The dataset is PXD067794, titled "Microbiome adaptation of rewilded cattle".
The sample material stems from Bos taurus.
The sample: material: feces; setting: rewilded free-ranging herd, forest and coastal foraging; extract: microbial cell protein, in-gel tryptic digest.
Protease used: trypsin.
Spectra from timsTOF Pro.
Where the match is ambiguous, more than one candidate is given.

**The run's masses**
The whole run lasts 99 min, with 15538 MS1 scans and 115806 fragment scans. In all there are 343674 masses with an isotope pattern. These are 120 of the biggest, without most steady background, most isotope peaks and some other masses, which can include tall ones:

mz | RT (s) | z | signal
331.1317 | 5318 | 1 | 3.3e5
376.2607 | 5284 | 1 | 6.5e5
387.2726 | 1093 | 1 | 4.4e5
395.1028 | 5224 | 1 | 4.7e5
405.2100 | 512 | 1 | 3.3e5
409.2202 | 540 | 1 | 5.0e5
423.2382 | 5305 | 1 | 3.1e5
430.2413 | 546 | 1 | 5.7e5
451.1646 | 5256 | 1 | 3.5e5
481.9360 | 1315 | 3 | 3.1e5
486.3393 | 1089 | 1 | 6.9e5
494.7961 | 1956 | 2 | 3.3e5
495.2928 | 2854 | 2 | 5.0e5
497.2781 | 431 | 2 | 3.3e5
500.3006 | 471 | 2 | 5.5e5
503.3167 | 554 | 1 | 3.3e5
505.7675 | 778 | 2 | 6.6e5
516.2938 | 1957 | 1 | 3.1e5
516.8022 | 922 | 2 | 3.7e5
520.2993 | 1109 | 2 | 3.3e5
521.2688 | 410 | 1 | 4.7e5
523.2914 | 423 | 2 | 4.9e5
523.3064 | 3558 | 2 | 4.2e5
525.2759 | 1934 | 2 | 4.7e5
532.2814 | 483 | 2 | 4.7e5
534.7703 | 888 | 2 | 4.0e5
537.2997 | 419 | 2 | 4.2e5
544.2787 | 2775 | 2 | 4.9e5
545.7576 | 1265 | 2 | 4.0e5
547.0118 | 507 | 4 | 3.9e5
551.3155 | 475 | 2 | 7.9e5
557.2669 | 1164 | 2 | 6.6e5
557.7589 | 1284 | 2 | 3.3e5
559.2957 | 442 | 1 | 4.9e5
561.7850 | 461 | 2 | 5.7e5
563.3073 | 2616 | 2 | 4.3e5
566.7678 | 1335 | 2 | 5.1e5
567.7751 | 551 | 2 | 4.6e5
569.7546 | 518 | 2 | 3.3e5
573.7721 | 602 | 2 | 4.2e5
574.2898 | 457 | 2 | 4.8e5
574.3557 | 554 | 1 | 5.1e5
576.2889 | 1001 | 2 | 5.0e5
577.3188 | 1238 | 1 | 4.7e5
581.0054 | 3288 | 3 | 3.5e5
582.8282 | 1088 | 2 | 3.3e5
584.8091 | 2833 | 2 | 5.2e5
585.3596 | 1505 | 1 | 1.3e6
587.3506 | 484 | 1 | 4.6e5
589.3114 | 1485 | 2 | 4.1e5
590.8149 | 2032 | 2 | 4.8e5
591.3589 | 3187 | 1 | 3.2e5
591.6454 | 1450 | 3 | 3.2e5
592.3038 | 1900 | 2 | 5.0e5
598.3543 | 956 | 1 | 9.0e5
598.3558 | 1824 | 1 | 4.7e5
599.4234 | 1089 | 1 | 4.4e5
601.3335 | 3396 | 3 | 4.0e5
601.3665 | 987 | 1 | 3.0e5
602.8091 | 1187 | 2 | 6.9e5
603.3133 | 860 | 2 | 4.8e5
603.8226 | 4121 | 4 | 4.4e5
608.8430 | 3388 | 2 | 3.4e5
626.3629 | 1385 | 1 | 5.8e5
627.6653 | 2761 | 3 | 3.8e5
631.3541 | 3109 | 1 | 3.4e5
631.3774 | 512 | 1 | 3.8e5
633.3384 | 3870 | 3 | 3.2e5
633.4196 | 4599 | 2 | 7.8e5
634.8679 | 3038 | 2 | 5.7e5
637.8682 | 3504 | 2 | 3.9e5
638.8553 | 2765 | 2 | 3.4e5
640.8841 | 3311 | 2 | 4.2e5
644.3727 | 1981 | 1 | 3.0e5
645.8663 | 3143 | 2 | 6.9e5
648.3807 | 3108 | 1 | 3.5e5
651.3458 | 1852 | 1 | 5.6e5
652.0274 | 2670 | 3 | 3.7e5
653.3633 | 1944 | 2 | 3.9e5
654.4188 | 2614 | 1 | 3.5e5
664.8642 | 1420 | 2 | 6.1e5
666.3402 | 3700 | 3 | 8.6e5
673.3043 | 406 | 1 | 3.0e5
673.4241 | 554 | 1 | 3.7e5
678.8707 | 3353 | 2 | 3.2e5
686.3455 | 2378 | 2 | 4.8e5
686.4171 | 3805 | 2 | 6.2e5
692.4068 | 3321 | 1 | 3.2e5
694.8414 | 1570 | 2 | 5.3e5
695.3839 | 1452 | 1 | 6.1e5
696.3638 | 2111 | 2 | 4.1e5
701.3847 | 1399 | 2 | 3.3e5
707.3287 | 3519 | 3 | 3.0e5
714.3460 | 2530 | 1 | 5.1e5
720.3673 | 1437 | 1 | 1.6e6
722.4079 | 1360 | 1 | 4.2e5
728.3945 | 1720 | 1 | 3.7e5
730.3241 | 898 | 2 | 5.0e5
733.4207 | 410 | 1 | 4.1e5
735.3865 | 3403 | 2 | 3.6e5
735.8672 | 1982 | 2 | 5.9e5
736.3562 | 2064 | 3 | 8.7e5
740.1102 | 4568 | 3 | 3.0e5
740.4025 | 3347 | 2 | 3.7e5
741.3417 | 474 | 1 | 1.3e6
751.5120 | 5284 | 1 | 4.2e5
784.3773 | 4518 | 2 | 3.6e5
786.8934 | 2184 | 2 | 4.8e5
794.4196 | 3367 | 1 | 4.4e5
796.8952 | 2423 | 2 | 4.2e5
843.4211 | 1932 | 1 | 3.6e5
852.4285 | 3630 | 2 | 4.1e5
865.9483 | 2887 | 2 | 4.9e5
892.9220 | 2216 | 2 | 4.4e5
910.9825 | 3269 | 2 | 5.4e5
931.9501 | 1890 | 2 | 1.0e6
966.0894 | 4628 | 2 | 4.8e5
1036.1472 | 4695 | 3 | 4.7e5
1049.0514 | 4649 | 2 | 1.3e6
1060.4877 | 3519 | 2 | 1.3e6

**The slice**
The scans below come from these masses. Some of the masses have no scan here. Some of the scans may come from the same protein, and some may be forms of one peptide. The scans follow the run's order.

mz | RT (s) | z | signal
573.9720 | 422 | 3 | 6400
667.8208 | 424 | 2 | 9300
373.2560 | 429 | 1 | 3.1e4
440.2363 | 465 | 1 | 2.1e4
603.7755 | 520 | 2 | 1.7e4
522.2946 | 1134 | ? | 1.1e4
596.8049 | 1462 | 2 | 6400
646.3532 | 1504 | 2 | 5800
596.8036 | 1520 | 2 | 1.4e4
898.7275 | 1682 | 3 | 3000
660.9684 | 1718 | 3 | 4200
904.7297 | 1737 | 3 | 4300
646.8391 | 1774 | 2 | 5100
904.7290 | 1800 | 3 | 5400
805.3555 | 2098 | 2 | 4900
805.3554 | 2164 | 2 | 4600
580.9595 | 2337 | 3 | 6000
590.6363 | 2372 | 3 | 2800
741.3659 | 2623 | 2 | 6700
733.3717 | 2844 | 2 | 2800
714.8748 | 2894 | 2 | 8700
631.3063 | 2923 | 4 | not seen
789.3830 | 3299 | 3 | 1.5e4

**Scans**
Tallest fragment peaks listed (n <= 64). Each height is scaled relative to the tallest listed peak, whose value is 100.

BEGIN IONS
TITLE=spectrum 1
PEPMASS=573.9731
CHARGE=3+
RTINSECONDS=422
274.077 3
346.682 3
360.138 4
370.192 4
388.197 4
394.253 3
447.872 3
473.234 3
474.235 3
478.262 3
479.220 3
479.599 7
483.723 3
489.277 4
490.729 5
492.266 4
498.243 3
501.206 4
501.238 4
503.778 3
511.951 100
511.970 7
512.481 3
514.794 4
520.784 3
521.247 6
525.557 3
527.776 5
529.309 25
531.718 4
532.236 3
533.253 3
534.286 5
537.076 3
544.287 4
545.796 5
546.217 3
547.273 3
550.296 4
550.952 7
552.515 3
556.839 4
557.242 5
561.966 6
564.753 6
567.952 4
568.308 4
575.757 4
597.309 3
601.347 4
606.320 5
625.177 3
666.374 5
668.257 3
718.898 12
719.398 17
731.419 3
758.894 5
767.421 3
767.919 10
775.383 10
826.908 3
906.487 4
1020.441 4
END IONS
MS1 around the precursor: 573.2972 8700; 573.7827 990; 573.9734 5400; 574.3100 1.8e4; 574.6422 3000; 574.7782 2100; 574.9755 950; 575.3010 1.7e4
Matched peaks: 529.31 (y5) | 666.37 (y6 +H) | 606.32 (y11^2) | 718.90 (y13^2 +PK) | 479.60 (y13^3) | 767.42 (y14^2 +P) | 511.95 (y14^3) | 550.30 (y15^3 +D) | 527.78 (b10^2) | 597.31 (y11-H2O^2) | 568.31 (prec-NH3^3) | 719.40 (y13^2 M+1)
ID: ADPPKAHVTHHPISGR 90%

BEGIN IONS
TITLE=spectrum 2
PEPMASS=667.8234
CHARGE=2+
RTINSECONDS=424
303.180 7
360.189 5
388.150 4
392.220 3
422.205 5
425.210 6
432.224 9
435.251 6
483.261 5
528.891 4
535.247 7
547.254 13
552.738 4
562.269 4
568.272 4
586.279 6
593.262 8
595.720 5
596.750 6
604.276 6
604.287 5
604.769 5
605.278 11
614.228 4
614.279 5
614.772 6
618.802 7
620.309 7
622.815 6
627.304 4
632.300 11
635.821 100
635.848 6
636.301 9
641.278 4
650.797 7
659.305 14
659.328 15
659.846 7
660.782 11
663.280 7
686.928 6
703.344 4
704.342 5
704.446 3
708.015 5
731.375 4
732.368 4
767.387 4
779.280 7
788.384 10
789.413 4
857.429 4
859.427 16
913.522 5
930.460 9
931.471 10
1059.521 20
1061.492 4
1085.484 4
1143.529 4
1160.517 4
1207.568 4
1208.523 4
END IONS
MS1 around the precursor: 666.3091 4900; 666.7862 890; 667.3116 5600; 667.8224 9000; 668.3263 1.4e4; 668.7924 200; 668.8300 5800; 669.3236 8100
Matched peaks: 303.18 (y2 +QR) | 432.22 (y3 +E) | 632.30 (y5 +AE) | 731.38 (y6 +V) | 788.38 (y7 +G) | 859.43 (y8 +A) | 930.46 (y9 +A) | 1059.52 (y10 +E) | 547.25 (b5) | 604.28 (b6 +G) | 703.34 (b7 +V) | 1160.52 (b11) | 614.28 (y5-H2O) | 388.15 (b3-NH3) | 635.82 (prec-CH4SO^2) | 659.31 (prec-NH3^2) | 931.47 (y9 M+1)
ID: KM(ox)EAAGVAEEQR 99%

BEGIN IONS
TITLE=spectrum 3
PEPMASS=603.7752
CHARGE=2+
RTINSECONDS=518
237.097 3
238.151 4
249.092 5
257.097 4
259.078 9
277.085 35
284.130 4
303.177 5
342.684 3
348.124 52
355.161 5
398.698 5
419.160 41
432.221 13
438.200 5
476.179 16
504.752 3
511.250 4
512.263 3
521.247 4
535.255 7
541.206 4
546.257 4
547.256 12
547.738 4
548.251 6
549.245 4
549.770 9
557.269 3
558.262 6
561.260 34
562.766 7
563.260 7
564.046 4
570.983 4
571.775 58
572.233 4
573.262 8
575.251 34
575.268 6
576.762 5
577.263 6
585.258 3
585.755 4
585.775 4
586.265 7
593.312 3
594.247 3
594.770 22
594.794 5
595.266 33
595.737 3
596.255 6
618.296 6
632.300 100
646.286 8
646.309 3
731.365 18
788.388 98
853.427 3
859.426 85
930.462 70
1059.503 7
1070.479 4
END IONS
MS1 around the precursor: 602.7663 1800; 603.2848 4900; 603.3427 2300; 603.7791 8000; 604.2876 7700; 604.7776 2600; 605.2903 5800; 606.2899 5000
Relative to scan 2, the neutral mass is about 128.10 Da lighter. Shared peaks include scan 2's y2, y3, y5, y6, y7, y8, y9 and y10. Shifted by that mass: scan 2's b5 to 419.16 (b4 here), b6 to 476.18 (b5 here), b7 to 575.25 (b6 here).
Matched peaks: 303.18 (y2 +QR) | 432.22 (y3 +E) | 561.26 (y4 +E) | 632.30 (y5 +A) | 731.37 (y6 +V) | 788.39 (y7 +G) | 859.43 (y8 +A) | 930.46 (y9 +A) | 1059.50 (y10 +E) | 277.09 (b2 +M(ox)E) | 348.12 (b3 +A) | 419.16 (b4 +A) | 476.18 (b5 +G) | 575.25 (b6 +V) | 646.29 (b7 +A) | 521.25 (y10-H2O^2) | 259.08 (b2-H2O) | 355.16 (b4-CH4SO) | 511.25 (b6-CH4SO) | 249.09 (a2) | 547.26 (a6) | 571.78 (prec-CH4SO^2) | 594.77 (prec-H2O^2) | 595.27 (prec-NH3^2)
ID: M(ox)EAAGVAEEQR 99%

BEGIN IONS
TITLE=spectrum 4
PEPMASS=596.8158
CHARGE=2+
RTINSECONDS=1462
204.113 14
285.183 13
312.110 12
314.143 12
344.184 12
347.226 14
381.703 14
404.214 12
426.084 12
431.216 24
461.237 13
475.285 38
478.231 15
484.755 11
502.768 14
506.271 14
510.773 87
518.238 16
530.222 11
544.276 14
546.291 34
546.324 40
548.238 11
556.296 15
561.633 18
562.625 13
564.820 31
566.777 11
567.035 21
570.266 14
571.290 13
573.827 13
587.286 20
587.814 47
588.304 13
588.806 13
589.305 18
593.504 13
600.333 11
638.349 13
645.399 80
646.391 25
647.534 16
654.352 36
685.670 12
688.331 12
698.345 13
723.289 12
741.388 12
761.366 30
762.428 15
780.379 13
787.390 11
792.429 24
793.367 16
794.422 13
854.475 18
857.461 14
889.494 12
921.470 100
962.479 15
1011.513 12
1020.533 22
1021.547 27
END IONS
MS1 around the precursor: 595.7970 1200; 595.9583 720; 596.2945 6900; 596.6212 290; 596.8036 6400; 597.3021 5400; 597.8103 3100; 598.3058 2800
Matched peaks: 347.23 (y3 +ISK) | 475.29 (y4 +Q) | 546.32 (y5 +A) | 645.40 (y6 +V) | 792.43 (y7 +M(ox)) | 921.47 (y8 +E) | 461.24 (y8^2) | 1020.53 (y9 +V) | 510.77 (y9^2) | 546.29 (y10^2 +A) | 548.24 (b5) | 530.22 (b5-H2O) | 564.82 (prec-CH4SO^2) | 587.81 (prec-H2O^2) | 588.30 (prec-NH3^2) | 588.81 (prec-NH3^2 M+1) | 589.31 (prec-NH3^2 M+2)
ID: TAVEM(ox)VAQISK 99%

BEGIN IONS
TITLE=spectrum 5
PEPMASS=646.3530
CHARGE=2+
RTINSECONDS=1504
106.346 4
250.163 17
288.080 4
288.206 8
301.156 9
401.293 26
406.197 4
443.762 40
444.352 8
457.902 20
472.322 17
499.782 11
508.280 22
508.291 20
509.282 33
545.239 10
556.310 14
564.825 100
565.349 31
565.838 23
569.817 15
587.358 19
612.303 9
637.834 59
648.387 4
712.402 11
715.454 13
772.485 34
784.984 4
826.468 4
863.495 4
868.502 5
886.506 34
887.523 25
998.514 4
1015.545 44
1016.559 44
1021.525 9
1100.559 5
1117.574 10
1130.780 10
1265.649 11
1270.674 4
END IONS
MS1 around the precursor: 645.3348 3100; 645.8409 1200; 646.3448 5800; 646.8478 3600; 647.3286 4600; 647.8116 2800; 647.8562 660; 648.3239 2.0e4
Matched peaks: 288.21 (y2 +LR) | 401.29 (y3 +L) | 472.32 (y4 +A) | 587.36 (y5 +D) | 715.45 (y6 +K) | 886.51 (y8 +NG) | 443.76 (y8^2) | 1015.55 (y9 +E) | 508.28 (y9^2) | 564.83 (y10^2 +L) | 406.20 (b3 +YLE) | 1117.57 (b10) | 868.50 (y8-H2O) | 998.51 (y9-NH3) | 556.31 (y10-NH3^2) | 1100.56 (b10-NH3) | 637.83 (prec-NH3^2)
ID: YLENGKDALLR 99%

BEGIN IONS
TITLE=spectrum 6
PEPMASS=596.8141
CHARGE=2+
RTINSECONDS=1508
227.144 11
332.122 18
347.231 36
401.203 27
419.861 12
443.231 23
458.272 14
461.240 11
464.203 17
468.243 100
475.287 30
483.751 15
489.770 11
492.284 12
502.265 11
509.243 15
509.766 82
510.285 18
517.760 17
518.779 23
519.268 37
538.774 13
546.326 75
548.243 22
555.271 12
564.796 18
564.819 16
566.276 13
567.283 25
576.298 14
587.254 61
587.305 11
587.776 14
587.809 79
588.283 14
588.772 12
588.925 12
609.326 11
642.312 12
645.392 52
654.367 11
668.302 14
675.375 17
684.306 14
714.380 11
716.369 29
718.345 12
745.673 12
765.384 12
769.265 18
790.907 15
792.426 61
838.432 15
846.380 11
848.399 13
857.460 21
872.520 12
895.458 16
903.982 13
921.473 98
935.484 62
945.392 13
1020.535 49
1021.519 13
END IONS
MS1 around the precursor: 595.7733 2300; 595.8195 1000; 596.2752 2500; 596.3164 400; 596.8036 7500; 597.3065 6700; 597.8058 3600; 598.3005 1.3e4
The same precursor as scan 4. The peaks in common include that scan's y3, y4, y5, y6, y7, y8, y8^2 and y9.
Matched peaks: 347.23 (y3 +ISK) | 475.29 (y4 +Q) | 546.33 (y5 +A) | 645.39 (y6 +V) | 792.43 (y7 +M(ox)) | 921.47 (y8 +E) | 461.24 (y8^2) | 1020.54 (y9 +V) | 401.20 (b4) | 548.24 (b5 +M(ox)) | 718.35 (b7 +VA) | 502.27 (y9-NH3^2) | 564.82 (prec-CH4SO^2) | 587.81 (prec-H2O^2)
ID: TAVEM(ox)VAQISK 99%

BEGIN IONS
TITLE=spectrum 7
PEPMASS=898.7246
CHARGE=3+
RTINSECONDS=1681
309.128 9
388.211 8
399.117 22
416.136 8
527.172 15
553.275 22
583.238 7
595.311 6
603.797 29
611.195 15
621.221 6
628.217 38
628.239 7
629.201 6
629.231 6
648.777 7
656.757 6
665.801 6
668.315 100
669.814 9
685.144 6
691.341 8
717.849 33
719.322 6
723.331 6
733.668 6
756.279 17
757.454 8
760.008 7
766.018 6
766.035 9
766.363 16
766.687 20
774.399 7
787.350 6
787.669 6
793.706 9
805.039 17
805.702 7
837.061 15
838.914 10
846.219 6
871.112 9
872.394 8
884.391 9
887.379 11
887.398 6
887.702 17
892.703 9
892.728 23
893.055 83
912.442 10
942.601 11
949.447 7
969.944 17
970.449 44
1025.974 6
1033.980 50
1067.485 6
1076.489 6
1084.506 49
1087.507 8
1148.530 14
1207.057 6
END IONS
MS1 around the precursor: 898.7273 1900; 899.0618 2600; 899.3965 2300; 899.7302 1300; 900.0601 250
Matched peaks: 949.45 (y9) | 553.28 (y10^2 +R) | 603.80 (y11^2 +T) | 668.32 (y12^2 +E) | 717.85 (y13^2 +V) | 774.40 (y14^2 +L) | 838.91 (y15^2 +E) | 912.44 (y16^2 +M(ox)) | 969.94 (y17^2 +D) | 1033.98 (y18^2 +Q) | 1084.51 (y19^2 +T) | 1148.53 (y20^2 +Q) | 399.12 (b4) | 527.17 (b5 +Q) | 628.22 (b6 +T) | 756.28 (b7 +Q) | 1087.51 (y10-H2O) | 611.20 (b6-NH3) | 892.73 (prec-H2O^3) | 893.06 (prec-NH3^3)
ID: N(-nh3)GEDQTQDM(ox)ELVETRPSGDGNFQK 70%

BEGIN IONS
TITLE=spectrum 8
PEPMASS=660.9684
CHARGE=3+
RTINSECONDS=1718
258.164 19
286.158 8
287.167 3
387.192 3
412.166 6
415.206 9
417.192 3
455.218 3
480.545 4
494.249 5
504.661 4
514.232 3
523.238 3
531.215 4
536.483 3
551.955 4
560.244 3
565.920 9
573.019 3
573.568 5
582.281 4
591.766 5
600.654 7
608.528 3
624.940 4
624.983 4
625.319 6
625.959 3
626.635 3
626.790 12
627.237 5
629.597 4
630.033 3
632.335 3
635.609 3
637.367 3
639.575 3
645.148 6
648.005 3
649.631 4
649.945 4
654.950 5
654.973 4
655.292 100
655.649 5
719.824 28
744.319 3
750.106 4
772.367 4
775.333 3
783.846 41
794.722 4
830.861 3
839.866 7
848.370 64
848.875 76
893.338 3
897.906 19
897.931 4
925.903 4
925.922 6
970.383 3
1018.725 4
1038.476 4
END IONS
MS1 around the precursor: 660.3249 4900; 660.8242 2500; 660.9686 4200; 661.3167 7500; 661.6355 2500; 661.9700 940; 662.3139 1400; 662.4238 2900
Matched peaks: 626.79 (y9^2) | 655.29 (y10^2 +G) | 719.82 (y11^2 +E) | 783.85 (y12^2 +Q) | 848.37 (y13^2 +E) | 565.92 (y13^3) | 897.91 (y14^2 +V) | 286.16 (b2 +WV) | 415.21 (b3 +E) | 775.33 (y12-NH3^2) | 839.87 (y13-NH3^2) | 258.16 (a2) | 654.97 (prec-H2O^3) | 848.88 (y13^2 M+1)
ID: WVEQEGPEYW(ox)DRNTR 35%

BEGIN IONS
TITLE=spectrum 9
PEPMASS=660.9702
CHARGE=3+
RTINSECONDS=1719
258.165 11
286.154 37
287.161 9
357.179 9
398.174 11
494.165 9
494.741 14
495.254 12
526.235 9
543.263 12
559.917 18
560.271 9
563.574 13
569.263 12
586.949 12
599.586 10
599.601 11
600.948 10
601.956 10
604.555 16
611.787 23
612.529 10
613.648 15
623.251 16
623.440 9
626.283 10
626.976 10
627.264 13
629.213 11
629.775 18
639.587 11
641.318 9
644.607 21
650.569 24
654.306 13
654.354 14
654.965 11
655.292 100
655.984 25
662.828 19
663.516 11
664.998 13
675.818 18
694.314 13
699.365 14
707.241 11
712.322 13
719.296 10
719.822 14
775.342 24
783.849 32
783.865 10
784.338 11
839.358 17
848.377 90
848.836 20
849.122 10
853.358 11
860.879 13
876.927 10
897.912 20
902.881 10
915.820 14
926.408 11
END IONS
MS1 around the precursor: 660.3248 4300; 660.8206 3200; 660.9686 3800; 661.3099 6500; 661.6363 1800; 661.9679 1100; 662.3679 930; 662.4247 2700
Matched peaks: 655.29 (y10^2) | 719.82 (y11^2 +E) | 783.85 (y12^2 +Q) | 848.38 (y13^2 +E) | 897.91 (y14^2 +V) | 286.15 (b2 +WV) | 543.26 (b4 +EQ) | 853.36 (b13^2) | 569.26 (y8-H2O^2) | 775.34 (y12-NH3^2) | 839.36 (y13-H2O^2) | 526.24 (b4-NH3) | 258.17 (a2) | 654.97 (prec-H2O^3) | 357.18 (internal VEQ)
ID: WVEQEGPEYW(ox)DRNTR 30%

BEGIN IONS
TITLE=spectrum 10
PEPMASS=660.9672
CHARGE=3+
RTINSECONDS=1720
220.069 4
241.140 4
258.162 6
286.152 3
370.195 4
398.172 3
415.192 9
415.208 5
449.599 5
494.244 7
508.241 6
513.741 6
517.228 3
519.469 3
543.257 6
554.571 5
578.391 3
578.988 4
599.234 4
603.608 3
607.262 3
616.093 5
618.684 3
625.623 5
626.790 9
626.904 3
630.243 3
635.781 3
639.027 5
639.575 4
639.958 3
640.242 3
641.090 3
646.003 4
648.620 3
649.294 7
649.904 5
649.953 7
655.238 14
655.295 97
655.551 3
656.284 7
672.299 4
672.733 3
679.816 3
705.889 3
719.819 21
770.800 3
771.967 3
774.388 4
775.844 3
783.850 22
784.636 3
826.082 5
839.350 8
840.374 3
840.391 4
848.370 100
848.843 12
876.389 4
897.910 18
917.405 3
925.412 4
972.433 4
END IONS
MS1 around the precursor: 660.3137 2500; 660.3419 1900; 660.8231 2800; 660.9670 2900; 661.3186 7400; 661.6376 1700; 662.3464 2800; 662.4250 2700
Matched peaks: 513.74 (y7^2) | 626.79 (y9^2 +PE) | 655.30 (y10^2 +G) | 719.82 (y11^2 +E) | 783.85 (y12^2 +Q) | 848.37 (y13^2 +E) | 897.91 (y14^2 +V) | 286.15 (b2 +WV) | 415.19 (b3 +E) | 543.26 (b4 +Q) | 672.30 (b5 +E) | 258.16 (a2)
ID: WVEQEGPEYW(ox)DRNTR 65%

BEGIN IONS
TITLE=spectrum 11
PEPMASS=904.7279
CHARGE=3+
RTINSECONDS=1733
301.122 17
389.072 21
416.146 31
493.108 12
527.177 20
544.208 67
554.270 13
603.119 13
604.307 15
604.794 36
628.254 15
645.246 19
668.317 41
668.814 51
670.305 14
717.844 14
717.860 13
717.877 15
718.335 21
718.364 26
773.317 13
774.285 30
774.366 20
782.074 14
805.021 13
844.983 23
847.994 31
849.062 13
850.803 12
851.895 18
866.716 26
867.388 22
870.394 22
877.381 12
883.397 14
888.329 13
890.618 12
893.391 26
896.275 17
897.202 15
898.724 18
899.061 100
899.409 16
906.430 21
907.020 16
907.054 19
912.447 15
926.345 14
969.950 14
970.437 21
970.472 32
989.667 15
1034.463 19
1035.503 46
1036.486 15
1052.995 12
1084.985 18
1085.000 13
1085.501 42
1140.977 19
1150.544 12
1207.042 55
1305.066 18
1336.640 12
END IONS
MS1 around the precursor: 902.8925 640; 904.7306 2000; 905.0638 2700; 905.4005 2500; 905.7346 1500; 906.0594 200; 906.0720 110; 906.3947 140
Matched peaks: 668.32 (y12^2) | 717.86 (y13^2 +V) | 912.45 (y16^2 +M(ox)EL) | 969.95 (y17^2 +D) | 1034.46 (y18^2 +Q(deam)) | 1084.99 (y19^2 +T) | 866.72 (y23^3) | 416.15 (b4) | 544.21 (b5 +Q) | 645.25 (b6 +T) | 774.29 (b7 +Q(deam)) | 1053.00 (y19-CH4SO^2) | 527.18 (b5-NH3) | 883.40 (prec-CH4SO^3) | 898.72 (prec-H2O^3) | 899.06 (prec-NH3^3) | 668.81 (y12^2 M+1)
ID: NGEDQTQ(deam)DM(ox)ELVETRPSGDGNFQK 45% or NGEDQTQDM(ox)ELVETRPSGDGNFQ(deam)K 15% or NGEDQTQDM(ox)ELVETRPSGDGN(deam)FQK 10%

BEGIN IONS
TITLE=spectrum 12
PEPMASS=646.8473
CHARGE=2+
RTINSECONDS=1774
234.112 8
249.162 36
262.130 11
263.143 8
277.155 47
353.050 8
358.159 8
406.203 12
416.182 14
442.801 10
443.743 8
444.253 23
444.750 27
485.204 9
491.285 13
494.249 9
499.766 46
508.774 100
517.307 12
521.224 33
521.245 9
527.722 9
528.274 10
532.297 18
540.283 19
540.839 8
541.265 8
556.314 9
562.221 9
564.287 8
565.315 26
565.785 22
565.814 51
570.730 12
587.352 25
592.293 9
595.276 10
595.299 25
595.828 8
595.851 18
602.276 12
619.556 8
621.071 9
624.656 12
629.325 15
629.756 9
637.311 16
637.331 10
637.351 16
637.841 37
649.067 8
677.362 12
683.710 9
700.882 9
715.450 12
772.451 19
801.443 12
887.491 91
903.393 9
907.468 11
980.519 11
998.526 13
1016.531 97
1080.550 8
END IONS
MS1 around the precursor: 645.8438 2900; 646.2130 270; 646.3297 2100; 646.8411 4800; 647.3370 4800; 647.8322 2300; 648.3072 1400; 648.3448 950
Against scan 5, the neutral mass is about 0.99 Da heavier. Recurring here: scan 5's b3, y5 and y6. Moved by the same mass, divided by the ion's charge: that scan's y8 to 887.49, y8^2 to 444.25, y9 to 1016.53, y9^2 to 508.77, y10^2 to 565.32.
Matched peaks: 587.35 (y5) | 715.45 (y6 +K) | 887.49 (y8 +N(deam)G) | 444.25 (y8^2) | 1016.53 (y9 +E) | 508.77 (y9^2) | 565.32 (y10^2 +L) | 277.16 (b2 +YL) | 406.20 (b3 +E) | 521.22 (b4 +N(deam)) | 998.53 (y9-H2O) | 499.77 (y9-H2O^2) | 556.31 (y10-H2O^2) | 494.25 (b9-H2O^2) | 249.16 (a2) | 637.84 (prec-H2O^2) | 358.16 (internal LEN(deam))
ID: YLEN(deam)GKDALLR 99%

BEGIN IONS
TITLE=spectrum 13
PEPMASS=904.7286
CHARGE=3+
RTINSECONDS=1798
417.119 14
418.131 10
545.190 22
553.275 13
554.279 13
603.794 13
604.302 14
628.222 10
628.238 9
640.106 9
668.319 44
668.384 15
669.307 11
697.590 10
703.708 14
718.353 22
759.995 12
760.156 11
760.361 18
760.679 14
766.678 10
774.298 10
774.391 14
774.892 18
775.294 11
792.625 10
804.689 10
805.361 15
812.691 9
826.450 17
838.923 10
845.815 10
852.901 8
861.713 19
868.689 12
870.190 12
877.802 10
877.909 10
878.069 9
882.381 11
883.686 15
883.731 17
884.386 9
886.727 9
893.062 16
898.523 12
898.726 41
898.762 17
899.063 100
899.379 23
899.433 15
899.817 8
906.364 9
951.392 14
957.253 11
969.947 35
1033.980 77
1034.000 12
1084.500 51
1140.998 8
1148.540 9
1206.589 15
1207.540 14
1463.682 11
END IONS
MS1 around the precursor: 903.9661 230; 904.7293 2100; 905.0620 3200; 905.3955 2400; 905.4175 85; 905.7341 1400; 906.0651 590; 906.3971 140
Matched peaks: 553.28 (y10^2) | 1206.59 (y11 +T) | 603.79 (y11^2) | 668.32 (y12^2 +E) | 774.39 (y14^2 +LV) | 838.92 (y15^2 +E) | 969.95 (y17^2 +DM(ox)) | 1033.98 (y18^2 +Q) | 1084.50 (y19^2 +T) | 1148.54 (y20^2 +Q) | 417.12 (b4) | 545.19 (b5 +Q) | 774.30 (b7 +TQ) | 882.38 (b15^2) | 628.22 (b6-H2O) | 898.73 (prec-H2O^3) | 899.06 (prec-NH3^3) | 604.30 (y11^2 M+1) | 774.89 (y14^2 M+1)
ID: N(deam)GEDQTQDM(ox)ELVETRPSGDGNFQK 85%

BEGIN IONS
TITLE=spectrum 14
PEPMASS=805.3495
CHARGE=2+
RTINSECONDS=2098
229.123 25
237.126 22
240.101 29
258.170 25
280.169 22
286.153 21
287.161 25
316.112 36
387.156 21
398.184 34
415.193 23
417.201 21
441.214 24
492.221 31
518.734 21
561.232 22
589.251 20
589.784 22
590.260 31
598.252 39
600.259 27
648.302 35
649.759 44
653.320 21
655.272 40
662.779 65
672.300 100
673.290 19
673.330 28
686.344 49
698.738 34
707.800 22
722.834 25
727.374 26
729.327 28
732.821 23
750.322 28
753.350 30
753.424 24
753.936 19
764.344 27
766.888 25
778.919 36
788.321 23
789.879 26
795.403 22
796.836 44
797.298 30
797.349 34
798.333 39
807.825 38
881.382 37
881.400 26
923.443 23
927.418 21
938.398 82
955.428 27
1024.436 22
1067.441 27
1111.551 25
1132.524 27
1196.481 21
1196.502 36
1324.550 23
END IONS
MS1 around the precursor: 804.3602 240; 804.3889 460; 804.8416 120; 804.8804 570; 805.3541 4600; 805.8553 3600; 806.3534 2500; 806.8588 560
Matched peaks: 492.22 (y3 +W(ox)DR) | 655.27 (y4 +Y) | 881.38 (y6 +PE) | 938.40 (y7 +G) | 1067.44 (y8 +E) | 598.25 (y9^2 +Q) | 1324.55 (y10 +E) | 662.78 (y10^2) | 286.15 (b2 +WV) | 415.19 (b3 +E) | 672.30 (b5 +QE) | 729.33 (b6 +G) | 955.43 (b8 +PE) | 589.25 (y9-H2O^2) | 927.42 (a8) | 796.84 (prec-NH3^2)
ID: WVEQEGPEYW(ox)DR 70%

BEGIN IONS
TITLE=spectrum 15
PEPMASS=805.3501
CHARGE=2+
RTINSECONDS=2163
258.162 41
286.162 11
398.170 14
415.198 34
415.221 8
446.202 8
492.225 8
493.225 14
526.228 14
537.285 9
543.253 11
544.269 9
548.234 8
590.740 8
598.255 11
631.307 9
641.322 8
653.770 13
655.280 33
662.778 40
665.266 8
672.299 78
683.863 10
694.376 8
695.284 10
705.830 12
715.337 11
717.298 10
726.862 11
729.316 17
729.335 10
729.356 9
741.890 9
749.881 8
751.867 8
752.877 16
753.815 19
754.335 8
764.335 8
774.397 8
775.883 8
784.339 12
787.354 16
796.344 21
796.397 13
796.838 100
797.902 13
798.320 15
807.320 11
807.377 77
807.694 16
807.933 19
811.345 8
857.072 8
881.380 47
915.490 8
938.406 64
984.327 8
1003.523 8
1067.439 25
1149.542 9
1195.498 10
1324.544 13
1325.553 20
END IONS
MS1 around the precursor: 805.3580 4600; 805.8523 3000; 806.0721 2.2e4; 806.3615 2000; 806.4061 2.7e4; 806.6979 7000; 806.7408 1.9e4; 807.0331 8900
Matched peaks: 492.23 (y3 +W(ox)DR) | 655.28 (y4 +Y) | 784.34 (y5 +E) | 881.38 (y6 +P) | 938.41 (y7 +G) | 1067.44 (y8 +E) | 1195.50 (y9 +Q) | 598.26 (y9^2) | 1324.54 (y10 +E) | 662.78 (y10^2) | 415.20 (b3 +WVE) | 543.25 (b4 +Q) | 672.30 (b5 +E) | 729.32 (b6 +G) | 653.77 (y10-H2O^2) | 526.23 (b4-NH3) | 258.16 (a2) | 796.34 (prec-H2O^2) | 796.84 (prec-NH3^2) | 1325.55 (y10 M+1)
ID: WVEQEGPEYW(ox)DR 70%

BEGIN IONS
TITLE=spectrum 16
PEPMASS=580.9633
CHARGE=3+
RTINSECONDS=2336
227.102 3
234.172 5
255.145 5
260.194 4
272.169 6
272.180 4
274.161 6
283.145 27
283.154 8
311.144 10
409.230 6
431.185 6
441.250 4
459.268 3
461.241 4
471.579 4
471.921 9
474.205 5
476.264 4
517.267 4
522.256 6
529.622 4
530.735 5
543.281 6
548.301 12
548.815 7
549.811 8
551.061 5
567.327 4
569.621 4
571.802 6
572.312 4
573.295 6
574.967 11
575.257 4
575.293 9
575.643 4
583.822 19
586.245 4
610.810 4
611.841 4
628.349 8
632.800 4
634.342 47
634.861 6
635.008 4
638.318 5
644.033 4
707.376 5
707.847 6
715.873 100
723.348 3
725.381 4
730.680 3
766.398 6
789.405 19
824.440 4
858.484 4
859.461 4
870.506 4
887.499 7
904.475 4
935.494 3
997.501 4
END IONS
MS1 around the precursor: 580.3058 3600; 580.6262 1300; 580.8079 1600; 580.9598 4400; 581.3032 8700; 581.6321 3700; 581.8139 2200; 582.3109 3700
Matched peaks: 272.17 (y2 +PR) | 628.35 (y6) | 725.38 (y7 +P) | 441.25 (y8^2 +R) | 548.30 (y10^2 +VS(fo)) | 583.82 (y11^2 +A) | 634.34 (y12^2 +T) | 715.87 (y13^2 +Y) | 789.41 (y14^2 +F) | 311.14 (b2 +YF) | 474.21 (b3 +Y) | 575.26 (b4 +T) | 255.15 (y2-NH3) | 707.38 (y7-H2O) | 283.15 (a2) | 574.97 (prec-H2O^3) | 575.29 (prec-NH3^3) | 227.10 (internal EP)
ID: YFYTAVS(fo)RPGLGEPR 85%

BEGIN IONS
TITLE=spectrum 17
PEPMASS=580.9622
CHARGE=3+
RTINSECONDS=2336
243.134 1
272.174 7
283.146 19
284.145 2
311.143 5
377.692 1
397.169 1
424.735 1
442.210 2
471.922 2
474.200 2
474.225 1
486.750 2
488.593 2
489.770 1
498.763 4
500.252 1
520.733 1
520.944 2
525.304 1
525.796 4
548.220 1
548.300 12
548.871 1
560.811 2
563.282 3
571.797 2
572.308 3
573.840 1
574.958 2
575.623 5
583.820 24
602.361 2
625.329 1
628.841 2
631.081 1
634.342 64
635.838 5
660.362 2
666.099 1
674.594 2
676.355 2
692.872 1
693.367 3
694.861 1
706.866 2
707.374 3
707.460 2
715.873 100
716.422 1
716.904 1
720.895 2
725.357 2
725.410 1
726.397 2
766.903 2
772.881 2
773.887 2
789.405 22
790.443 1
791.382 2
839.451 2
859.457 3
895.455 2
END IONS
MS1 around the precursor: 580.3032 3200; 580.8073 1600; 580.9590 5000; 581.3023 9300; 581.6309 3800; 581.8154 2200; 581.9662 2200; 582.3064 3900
The same precursor as scan 16 and at about the same time. Recurring here: that scan's b2, b3, y2, y10^2, y11^2, y12^2, y13^2 and y14^2.
Matched peaks: 272.17 (y2 +PR) | 498.76 (y9^2) | 548.30 (y10^2 +V) | 583.82 (y11^2 +A) | 634.34 (y12^2 +T) | 715.87 (y13^2 +Y) | 789.41 (y14^2 +F) | 311.14 (b2 +YF) | 474.20 (b3 +Y) | 707.37 (y7-H2O) | 625.33 (y12-H2O^2) | 706.87 (y13-H2O^2) | 283.15 (a2) | 574.96 (prec-H2O^3)
ID: YFYTAVS(fo)RPGLGEPR 80%

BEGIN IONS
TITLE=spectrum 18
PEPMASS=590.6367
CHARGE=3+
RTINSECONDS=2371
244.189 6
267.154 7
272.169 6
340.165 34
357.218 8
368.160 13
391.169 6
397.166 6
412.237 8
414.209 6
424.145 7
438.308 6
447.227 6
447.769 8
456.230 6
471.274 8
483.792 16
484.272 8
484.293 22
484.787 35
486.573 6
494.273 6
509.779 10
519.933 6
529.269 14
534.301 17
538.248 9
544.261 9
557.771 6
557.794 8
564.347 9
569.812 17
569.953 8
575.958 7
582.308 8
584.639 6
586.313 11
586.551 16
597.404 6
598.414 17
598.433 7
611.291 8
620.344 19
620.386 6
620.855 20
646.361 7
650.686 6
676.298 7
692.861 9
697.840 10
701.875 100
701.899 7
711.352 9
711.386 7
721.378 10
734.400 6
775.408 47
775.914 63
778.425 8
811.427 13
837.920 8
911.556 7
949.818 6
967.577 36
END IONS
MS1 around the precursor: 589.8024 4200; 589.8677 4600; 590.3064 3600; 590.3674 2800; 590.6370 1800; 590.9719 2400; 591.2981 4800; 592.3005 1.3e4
Matched peaks: 272.17 (y2 +PR) | 534.30 (y10^2) | 569.81 (y11^2 +A) | 620.34 (y12^2 +T) | 701.88 (y13^2 +Y) | 775.41 (y14^2 +F) | 368.16 (b2 +(cam)-YF) | 692.86 (y13-H2O^2) | 340.17 (a2) | 584.64 (prec-H2O^3) | 775.91 (y14^2 M+1)
ID: (cam)-YFYTAVSRPGLGEPR 25%

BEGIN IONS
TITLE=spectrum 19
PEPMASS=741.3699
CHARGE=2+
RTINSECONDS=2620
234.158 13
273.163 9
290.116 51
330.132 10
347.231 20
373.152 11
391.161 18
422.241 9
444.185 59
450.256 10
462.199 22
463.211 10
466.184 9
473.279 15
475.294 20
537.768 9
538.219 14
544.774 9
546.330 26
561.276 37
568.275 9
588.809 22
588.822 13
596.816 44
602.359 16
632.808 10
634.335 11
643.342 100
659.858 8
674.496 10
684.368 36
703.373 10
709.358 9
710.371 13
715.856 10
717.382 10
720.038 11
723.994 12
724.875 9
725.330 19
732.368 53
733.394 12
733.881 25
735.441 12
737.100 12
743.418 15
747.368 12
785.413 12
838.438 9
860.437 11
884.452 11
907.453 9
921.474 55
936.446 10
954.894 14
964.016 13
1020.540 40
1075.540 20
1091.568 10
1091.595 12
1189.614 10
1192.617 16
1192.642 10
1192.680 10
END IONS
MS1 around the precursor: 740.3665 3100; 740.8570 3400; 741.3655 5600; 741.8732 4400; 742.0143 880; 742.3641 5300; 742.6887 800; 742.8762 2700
Compared with scan 4, the neutral mass is about 289.11 Da heavier. Recurring here: that scan's y3, y4, y5, y8 and y9.
Matched peaks: 347.23 (y3 +ISK) | 475.29 (y4 +Q) | 546.33 (y5 +A) | 921.47 (y8 +EM(ox)V) | 1020.54 (y9 +V) | 1091.57 (y10 +A) | 1192.62 (y11 +T) | 596.82 (y11^2) | 290.12 (b2 +SW(ox)) | 391.16 (b3 +T) | 462.20 (b4 +A) | 561.28 (b5 +V) | 537.77 (y10-NH3^2) | 373.15 (b3-H2O) | 444.19 (b4-H2O) | 732.37 (prec-H2O^2)
ID: SW(ox)TAVEM(ox)VAQISK 75%

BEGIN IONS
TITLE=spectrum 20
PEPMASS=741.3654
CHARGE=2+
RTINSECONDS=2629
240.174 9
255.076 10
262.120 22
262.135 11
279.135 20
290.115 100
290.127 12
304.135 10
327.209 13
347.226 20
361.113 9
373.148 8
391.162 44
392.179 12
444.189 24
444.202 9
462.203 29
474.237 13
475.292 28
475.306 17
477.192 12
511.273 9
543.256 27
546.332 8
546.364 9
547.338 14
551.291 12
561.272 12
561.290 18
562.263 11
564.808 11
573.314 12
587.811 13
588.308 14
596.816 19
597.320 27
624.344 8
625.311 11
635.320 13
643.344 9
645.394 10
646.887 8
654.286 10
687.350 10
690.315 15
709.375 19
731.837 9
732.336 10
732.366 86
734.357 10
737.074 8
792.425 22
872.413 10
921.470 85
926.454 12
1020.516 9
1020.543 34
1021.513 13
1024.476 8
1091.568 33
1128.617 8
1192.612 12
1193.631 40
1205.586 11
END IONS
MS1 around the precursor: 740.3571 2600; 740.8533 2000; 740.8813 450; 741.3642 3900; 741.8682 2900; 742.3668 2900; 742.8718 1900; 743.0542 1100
Compared with scan 4, this peptide measures about 289.10 Da heavier. Recurring here: scan 4's y3, y4, y5, y6, y7, y8 and y9.
Matched peaks: 347.23 (y3 +ISK) | 475.29 (y4 +Q) | 546.33 (y5 +A) | 645.39 (y6 +V) | 792.43 (y7 +M(ox)) | 921.47 (y8 +E) | 1020.54 (y9 +V) | 1091.57 (y10 +A) | 1192.61 (y11 +T) | 596.82 (y11^2) | 290.12 (b2 +SW(ox)) | 391.16 (b3 +T) | 462.20 (b4 +A) | 561.27 (b5 +V) | 690.32 (b6 +E) | 587.81 (y11-H2O^2) | 588.31 (y11-NH3^2) | 373.15 (b3-H2O) | 444.19 (b4-H2O) | 543.26 (b5-H2O) | 872.41 (b8-CH4SO) | 262.12 (a2) | 709.38 (prec-CH4SO^2) | 732.37 (prec-H2O^2) | 474.24 (internal W(ox)TAV) | 597.32 (y11^2 M+1)
ID: SW(ox)TAVEM(ox)VAQISK 75%

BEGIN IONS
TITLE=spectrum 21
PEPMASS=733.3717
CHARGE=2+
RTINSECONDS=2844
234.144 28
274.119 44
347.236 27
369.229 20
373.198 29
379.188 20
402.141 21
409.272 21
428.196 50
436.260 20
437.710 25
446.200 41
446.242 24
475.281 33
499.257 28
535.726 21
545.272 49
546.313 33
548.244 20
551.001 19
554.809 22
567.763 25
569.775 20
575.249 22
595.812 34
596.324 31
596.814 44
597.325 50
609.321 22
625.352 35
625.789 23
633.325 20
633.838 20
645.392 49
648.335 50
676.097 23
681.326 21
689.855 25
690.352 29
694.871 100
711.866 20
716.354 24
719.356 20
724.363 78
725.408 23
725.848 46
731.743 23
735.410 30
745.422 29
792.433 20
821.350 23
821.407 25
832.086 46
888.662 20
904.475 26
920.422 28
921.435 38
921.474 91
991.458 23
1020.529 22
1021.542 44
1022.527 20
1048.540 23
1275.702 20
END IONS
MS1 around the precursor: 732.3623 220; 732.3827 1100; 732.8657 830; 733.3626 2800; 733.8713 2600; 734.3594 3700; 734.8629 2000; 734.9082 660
Against scan 4, the neutral mass is about 273.11 Da heavier. Recurring here: that scan's y3, y4, y6, y7, y8 and y9. Moved by the same mass: scan 4's b5 to 821.35 (b7 here).
Matched peaks: 234.14 (y2 +SK) | 347.24 (y3 +I) | 475.28 (y4 +Q) | 645.39 (y6 +VA) | 792.43 (y7 +M(ox)) | 921.47 (y8 +E) | 1020.53 (y9 +V) | 596.81 (y11^2 +TA) | 689.86 (y12^2 +W) | 274.12 (b2 +SW) | 446.20 (b4 +TA) | 545.27 (b5 +V) | 821.35 (b7 +EM(ox)) | 920.42 (b8 +V) | 991.46 (b9 +A) | 428.20 (b4-H2O) | 724.36 (prec-H2O^2) | 690.35 (y12^2 M+1)
ID: SWTAVEM(ox)VAQISK 99%

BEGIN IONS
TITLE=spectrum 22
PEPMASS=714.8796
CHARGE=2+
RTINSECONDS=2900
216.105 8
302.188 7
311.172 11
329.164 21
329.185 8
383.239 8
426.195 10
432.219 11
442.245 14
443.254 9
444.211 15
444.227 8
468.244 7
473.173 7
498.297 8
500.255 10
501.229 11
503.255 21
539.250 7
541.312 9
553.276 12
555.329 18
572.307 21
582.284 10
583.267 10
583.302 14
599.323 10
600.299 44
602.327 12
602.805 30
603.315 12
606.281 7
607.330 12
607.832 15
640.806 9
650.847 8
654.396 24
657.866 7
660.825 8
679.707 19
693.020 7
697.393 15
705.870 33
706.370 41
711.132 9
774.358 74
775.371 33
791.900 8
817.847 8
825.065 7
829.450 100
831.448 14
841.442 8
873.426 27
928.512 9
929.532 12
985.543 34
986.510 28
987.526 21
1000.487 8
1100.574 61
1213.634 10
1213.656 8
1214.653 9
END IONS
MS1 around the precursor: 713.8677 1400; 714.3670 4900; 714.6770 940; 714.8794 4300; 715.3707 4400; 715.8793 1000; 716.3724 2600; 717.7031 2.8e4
Matched peaks: 774.36 (y7) | 873.43 (y8 +V) | 986.51 (y9 +L) | 329.16 (b3 +WAA) | 442.25 (b4 +L) | 555.33 (b5 +L) | 654.40 (b6 +V) | 705.87 (prec-NH3^2) | 706.37 (prec-NH3^2 M+1)
ID: WAALLVPSGEEQK via the M+1 peak 60%

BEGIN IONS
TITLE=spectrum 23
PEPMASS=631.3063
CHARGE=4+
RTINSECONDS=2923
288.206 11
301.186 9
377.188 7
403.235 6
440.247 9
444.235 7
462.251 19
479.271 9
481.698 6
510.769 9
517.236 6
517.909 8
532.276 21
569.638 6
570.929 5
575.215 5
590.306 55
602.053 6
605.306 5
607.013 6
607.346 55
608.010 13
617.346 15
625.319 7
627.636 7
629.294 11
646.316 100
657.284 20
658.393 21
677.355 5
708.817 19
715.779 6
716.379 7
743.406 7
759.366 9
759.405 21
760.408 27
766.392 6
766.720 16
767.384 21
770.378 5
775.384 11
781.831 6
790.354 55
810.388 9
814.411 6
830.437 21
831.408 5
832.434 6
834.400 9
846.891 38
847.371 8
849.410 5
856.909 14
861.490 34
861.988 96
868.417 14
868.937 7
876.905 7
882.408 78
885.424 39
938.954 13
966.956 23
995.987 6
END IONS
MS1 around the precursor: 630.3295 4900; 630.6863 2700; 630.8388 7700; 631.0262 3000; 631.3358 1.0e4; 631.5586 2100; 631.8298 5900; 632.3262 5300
Matched peaks: 288.21 (y2 +LR) | 403.24 (y3 +D) | 532.28 (y4 +E) | 646.32 (y5 +N) | 759.41 (y6 +L) | 830.44 (y7 +A) | 775.38 (y13^2) | 856.91 (y14^2 +Y) | 885.42 (y15^2 +G) | 966.96 (y16^2 +Y) | 770.38 (y19^3 +FTQ) | 462.25 (b4) | 590.31 (b5 +Q) | 377.19 (b6^2 +Y) | 810.39 (b7 +G) | 708.82 (b12^2) | 790.35 (b13^2 +Y) | 846.89 (b14^2 +L) | 882.41 (b15^2 +A) | 938.95 (b16^2 +L) | 995.99 (b17^2 +N) | 629.29 (y5-NH3) | 766.39 (y13-H2O^2) | 876.91 (y15-NH3^2) | 444.24 (b4-H2O) | 781.83 (b13-NH3^2)
ID: RGFTQYGYDGRDYLALNEDLR 80% or RGFTQYGYDGRDYIALNEDLR 20%

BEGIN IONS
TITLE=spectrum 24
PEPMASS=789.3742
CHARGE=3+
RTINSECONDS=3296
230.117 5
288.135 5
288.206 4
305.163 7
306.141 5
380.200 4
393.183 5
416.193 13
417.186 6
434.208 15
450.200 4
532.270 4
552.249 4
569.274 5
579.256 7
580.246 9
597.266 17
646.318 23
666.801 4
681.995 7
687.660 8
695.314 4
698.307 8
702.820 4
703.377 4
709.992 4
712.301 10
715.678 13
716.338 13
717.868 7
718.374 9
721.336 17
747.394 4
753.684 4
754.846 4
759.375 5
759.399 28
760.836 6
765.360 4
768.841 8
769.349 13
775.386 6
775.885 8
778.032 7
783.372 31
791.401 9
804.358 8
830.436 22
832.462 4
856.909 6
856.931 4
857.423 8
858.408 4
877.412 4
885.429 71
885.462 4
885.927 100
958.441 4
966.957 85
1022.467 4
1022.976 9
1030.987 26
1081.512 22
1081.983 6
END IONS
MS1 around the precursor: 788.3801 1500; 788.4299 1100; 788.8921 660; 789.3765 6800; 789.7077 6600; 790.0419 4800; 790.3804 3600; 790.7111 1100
Matched peaks: 288.21 (y2 +LR) | 532.27 (y4 +ED) | 646.32 (y5 +N) | 759.40 (y6 +L) | 380.20 (y6^2) | 830.44 (y7 +A) | 717.87 (y12^2) | 775.39 (y13^2 +D) | 856.91 (y14^2 +Y) | 885.43 (y15^2 +G) | 966.96 (y16^2 +Y) | 1030.99 (y17^2 +Q) | 687.66 (y17^3) | 1081.51 (y18^2 +T) | 306.14 (b3 +GFT) | 434.21 (b4 +Q) | 597.27 (b5 +Y) | 712.30 (b12^2) | 768.84 (b13^2 +L) | 804.36 (b14^2 +A) | 958.44 (y16-NH3^2) | 1022.47 (y17-NH3^2) | 288.14 (b3-H2O) | 416.19 (b4-H2O) | 579.26 (b5-H2O) | 580.25 (b5-NH3) | 569.27 (a5) | 783.37 (prec-H2O^3) | 450.20 (internal TQYG) | 718.37 (y12^2 M+1) | 769.35 (b13^2 M+1) | 775.89 (y13^2 M+1) | 885.93 (y15^2 M+1) | 1022.98 (y17-NH3^2 M+1)
ID: GFTQYGYDGRDYLALNEDLR 80% or GFTQYGYDGRDYIALNEDLR 20%

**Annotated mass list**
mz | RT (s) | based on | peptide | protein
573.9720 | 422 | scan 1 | ADPPKAHVTHHPISGR | BoLA-N
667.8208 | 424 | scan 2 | KM(ox)EAAGVAEEQR | BoLA-N
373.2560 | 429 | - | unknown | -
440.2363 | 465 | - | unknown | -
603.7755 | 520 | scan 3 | M(ox)EAAGVAEEQR | BoLA-N
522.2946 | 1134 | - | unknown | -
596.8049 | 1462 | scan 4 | TAVEM(ox)VAQISK | BoLA-N
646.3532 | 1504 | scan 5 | YLENGKDALLR | a variant or close relative of BoLA-N
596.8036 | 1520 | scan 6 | TAVEM(ox)VAQISK | BoLA-N
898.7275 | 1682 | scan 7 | N(-nh3)GEDQTQDM(ox)ELVETRPSGDGNFQK (uncertain) | BoLA-N, if the peptide is right
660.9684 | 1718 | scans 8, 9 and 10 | WVEQEGPEYW(ox)DRNTR (uncertain) | a variant or close relative of BoLA-N, if the peptide is right
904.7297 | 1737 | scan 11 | NGEDQTQ(deam)DM(ox)ELVETRPSGDGNFQK (only a guess) | BoLA-N, if the peptide is right
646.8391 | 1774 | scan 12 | YLEN(deam)GKDALLR | a variant or close relative of BoLA-N
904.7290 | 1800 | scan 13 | N(deam)GEDQTQDM(ox)ELVETRPSGDGNFQK | BoLA-N
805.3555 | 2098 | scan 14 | WVEQEGPEYW(ox)DR (uncertain) | a variant or close relative of BoLA-N, if the peptide is right
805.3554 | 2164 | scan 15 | WVEQEGPEYW(ox)DR (uncertain) | a variant or close relative of BoLA-N, if the peptide is right
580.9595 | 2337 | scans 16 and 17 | YFYTAVS(fo)RPGLGEPR | BoLA-N
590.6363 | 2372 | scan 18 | (cam)-YFYTAVSRPGLGEPR (only a guess) | BoLA-N, if the peptide is right
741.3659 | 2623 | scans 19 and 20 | SW(ox)TAVEM(ox)VAQISK (uncertain) | BoLA-N, if the peptide is right
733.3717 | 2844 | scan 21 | SWTAVEM(ox)VAQISK | BoLA-N
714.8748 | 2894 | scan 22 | WAALLVPSGEEQK via the M+1 peak (uncertain) | BoLA-N, if the peptide is right
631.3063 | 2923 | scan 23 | RGFTQYGYDGRDYLALNEDLR (I or L uncertain) | BoLA-N
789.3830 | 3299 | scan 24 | GFTQYGYDGRDYLALNEDLR (I or L uncertain) | BoLA-N

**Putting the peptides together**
- Scans 1, 2, 3, 4, 5, 6, 12, 13, 16, 21, 23 and 24: 10 peptides of MHC class I antigen (BoLA-N, H6V5G1) or of its close relatives. Scans 7, 8, 9, 10, 11, 14, 15, 17, 18, 19, 20 and 22 may belong here too.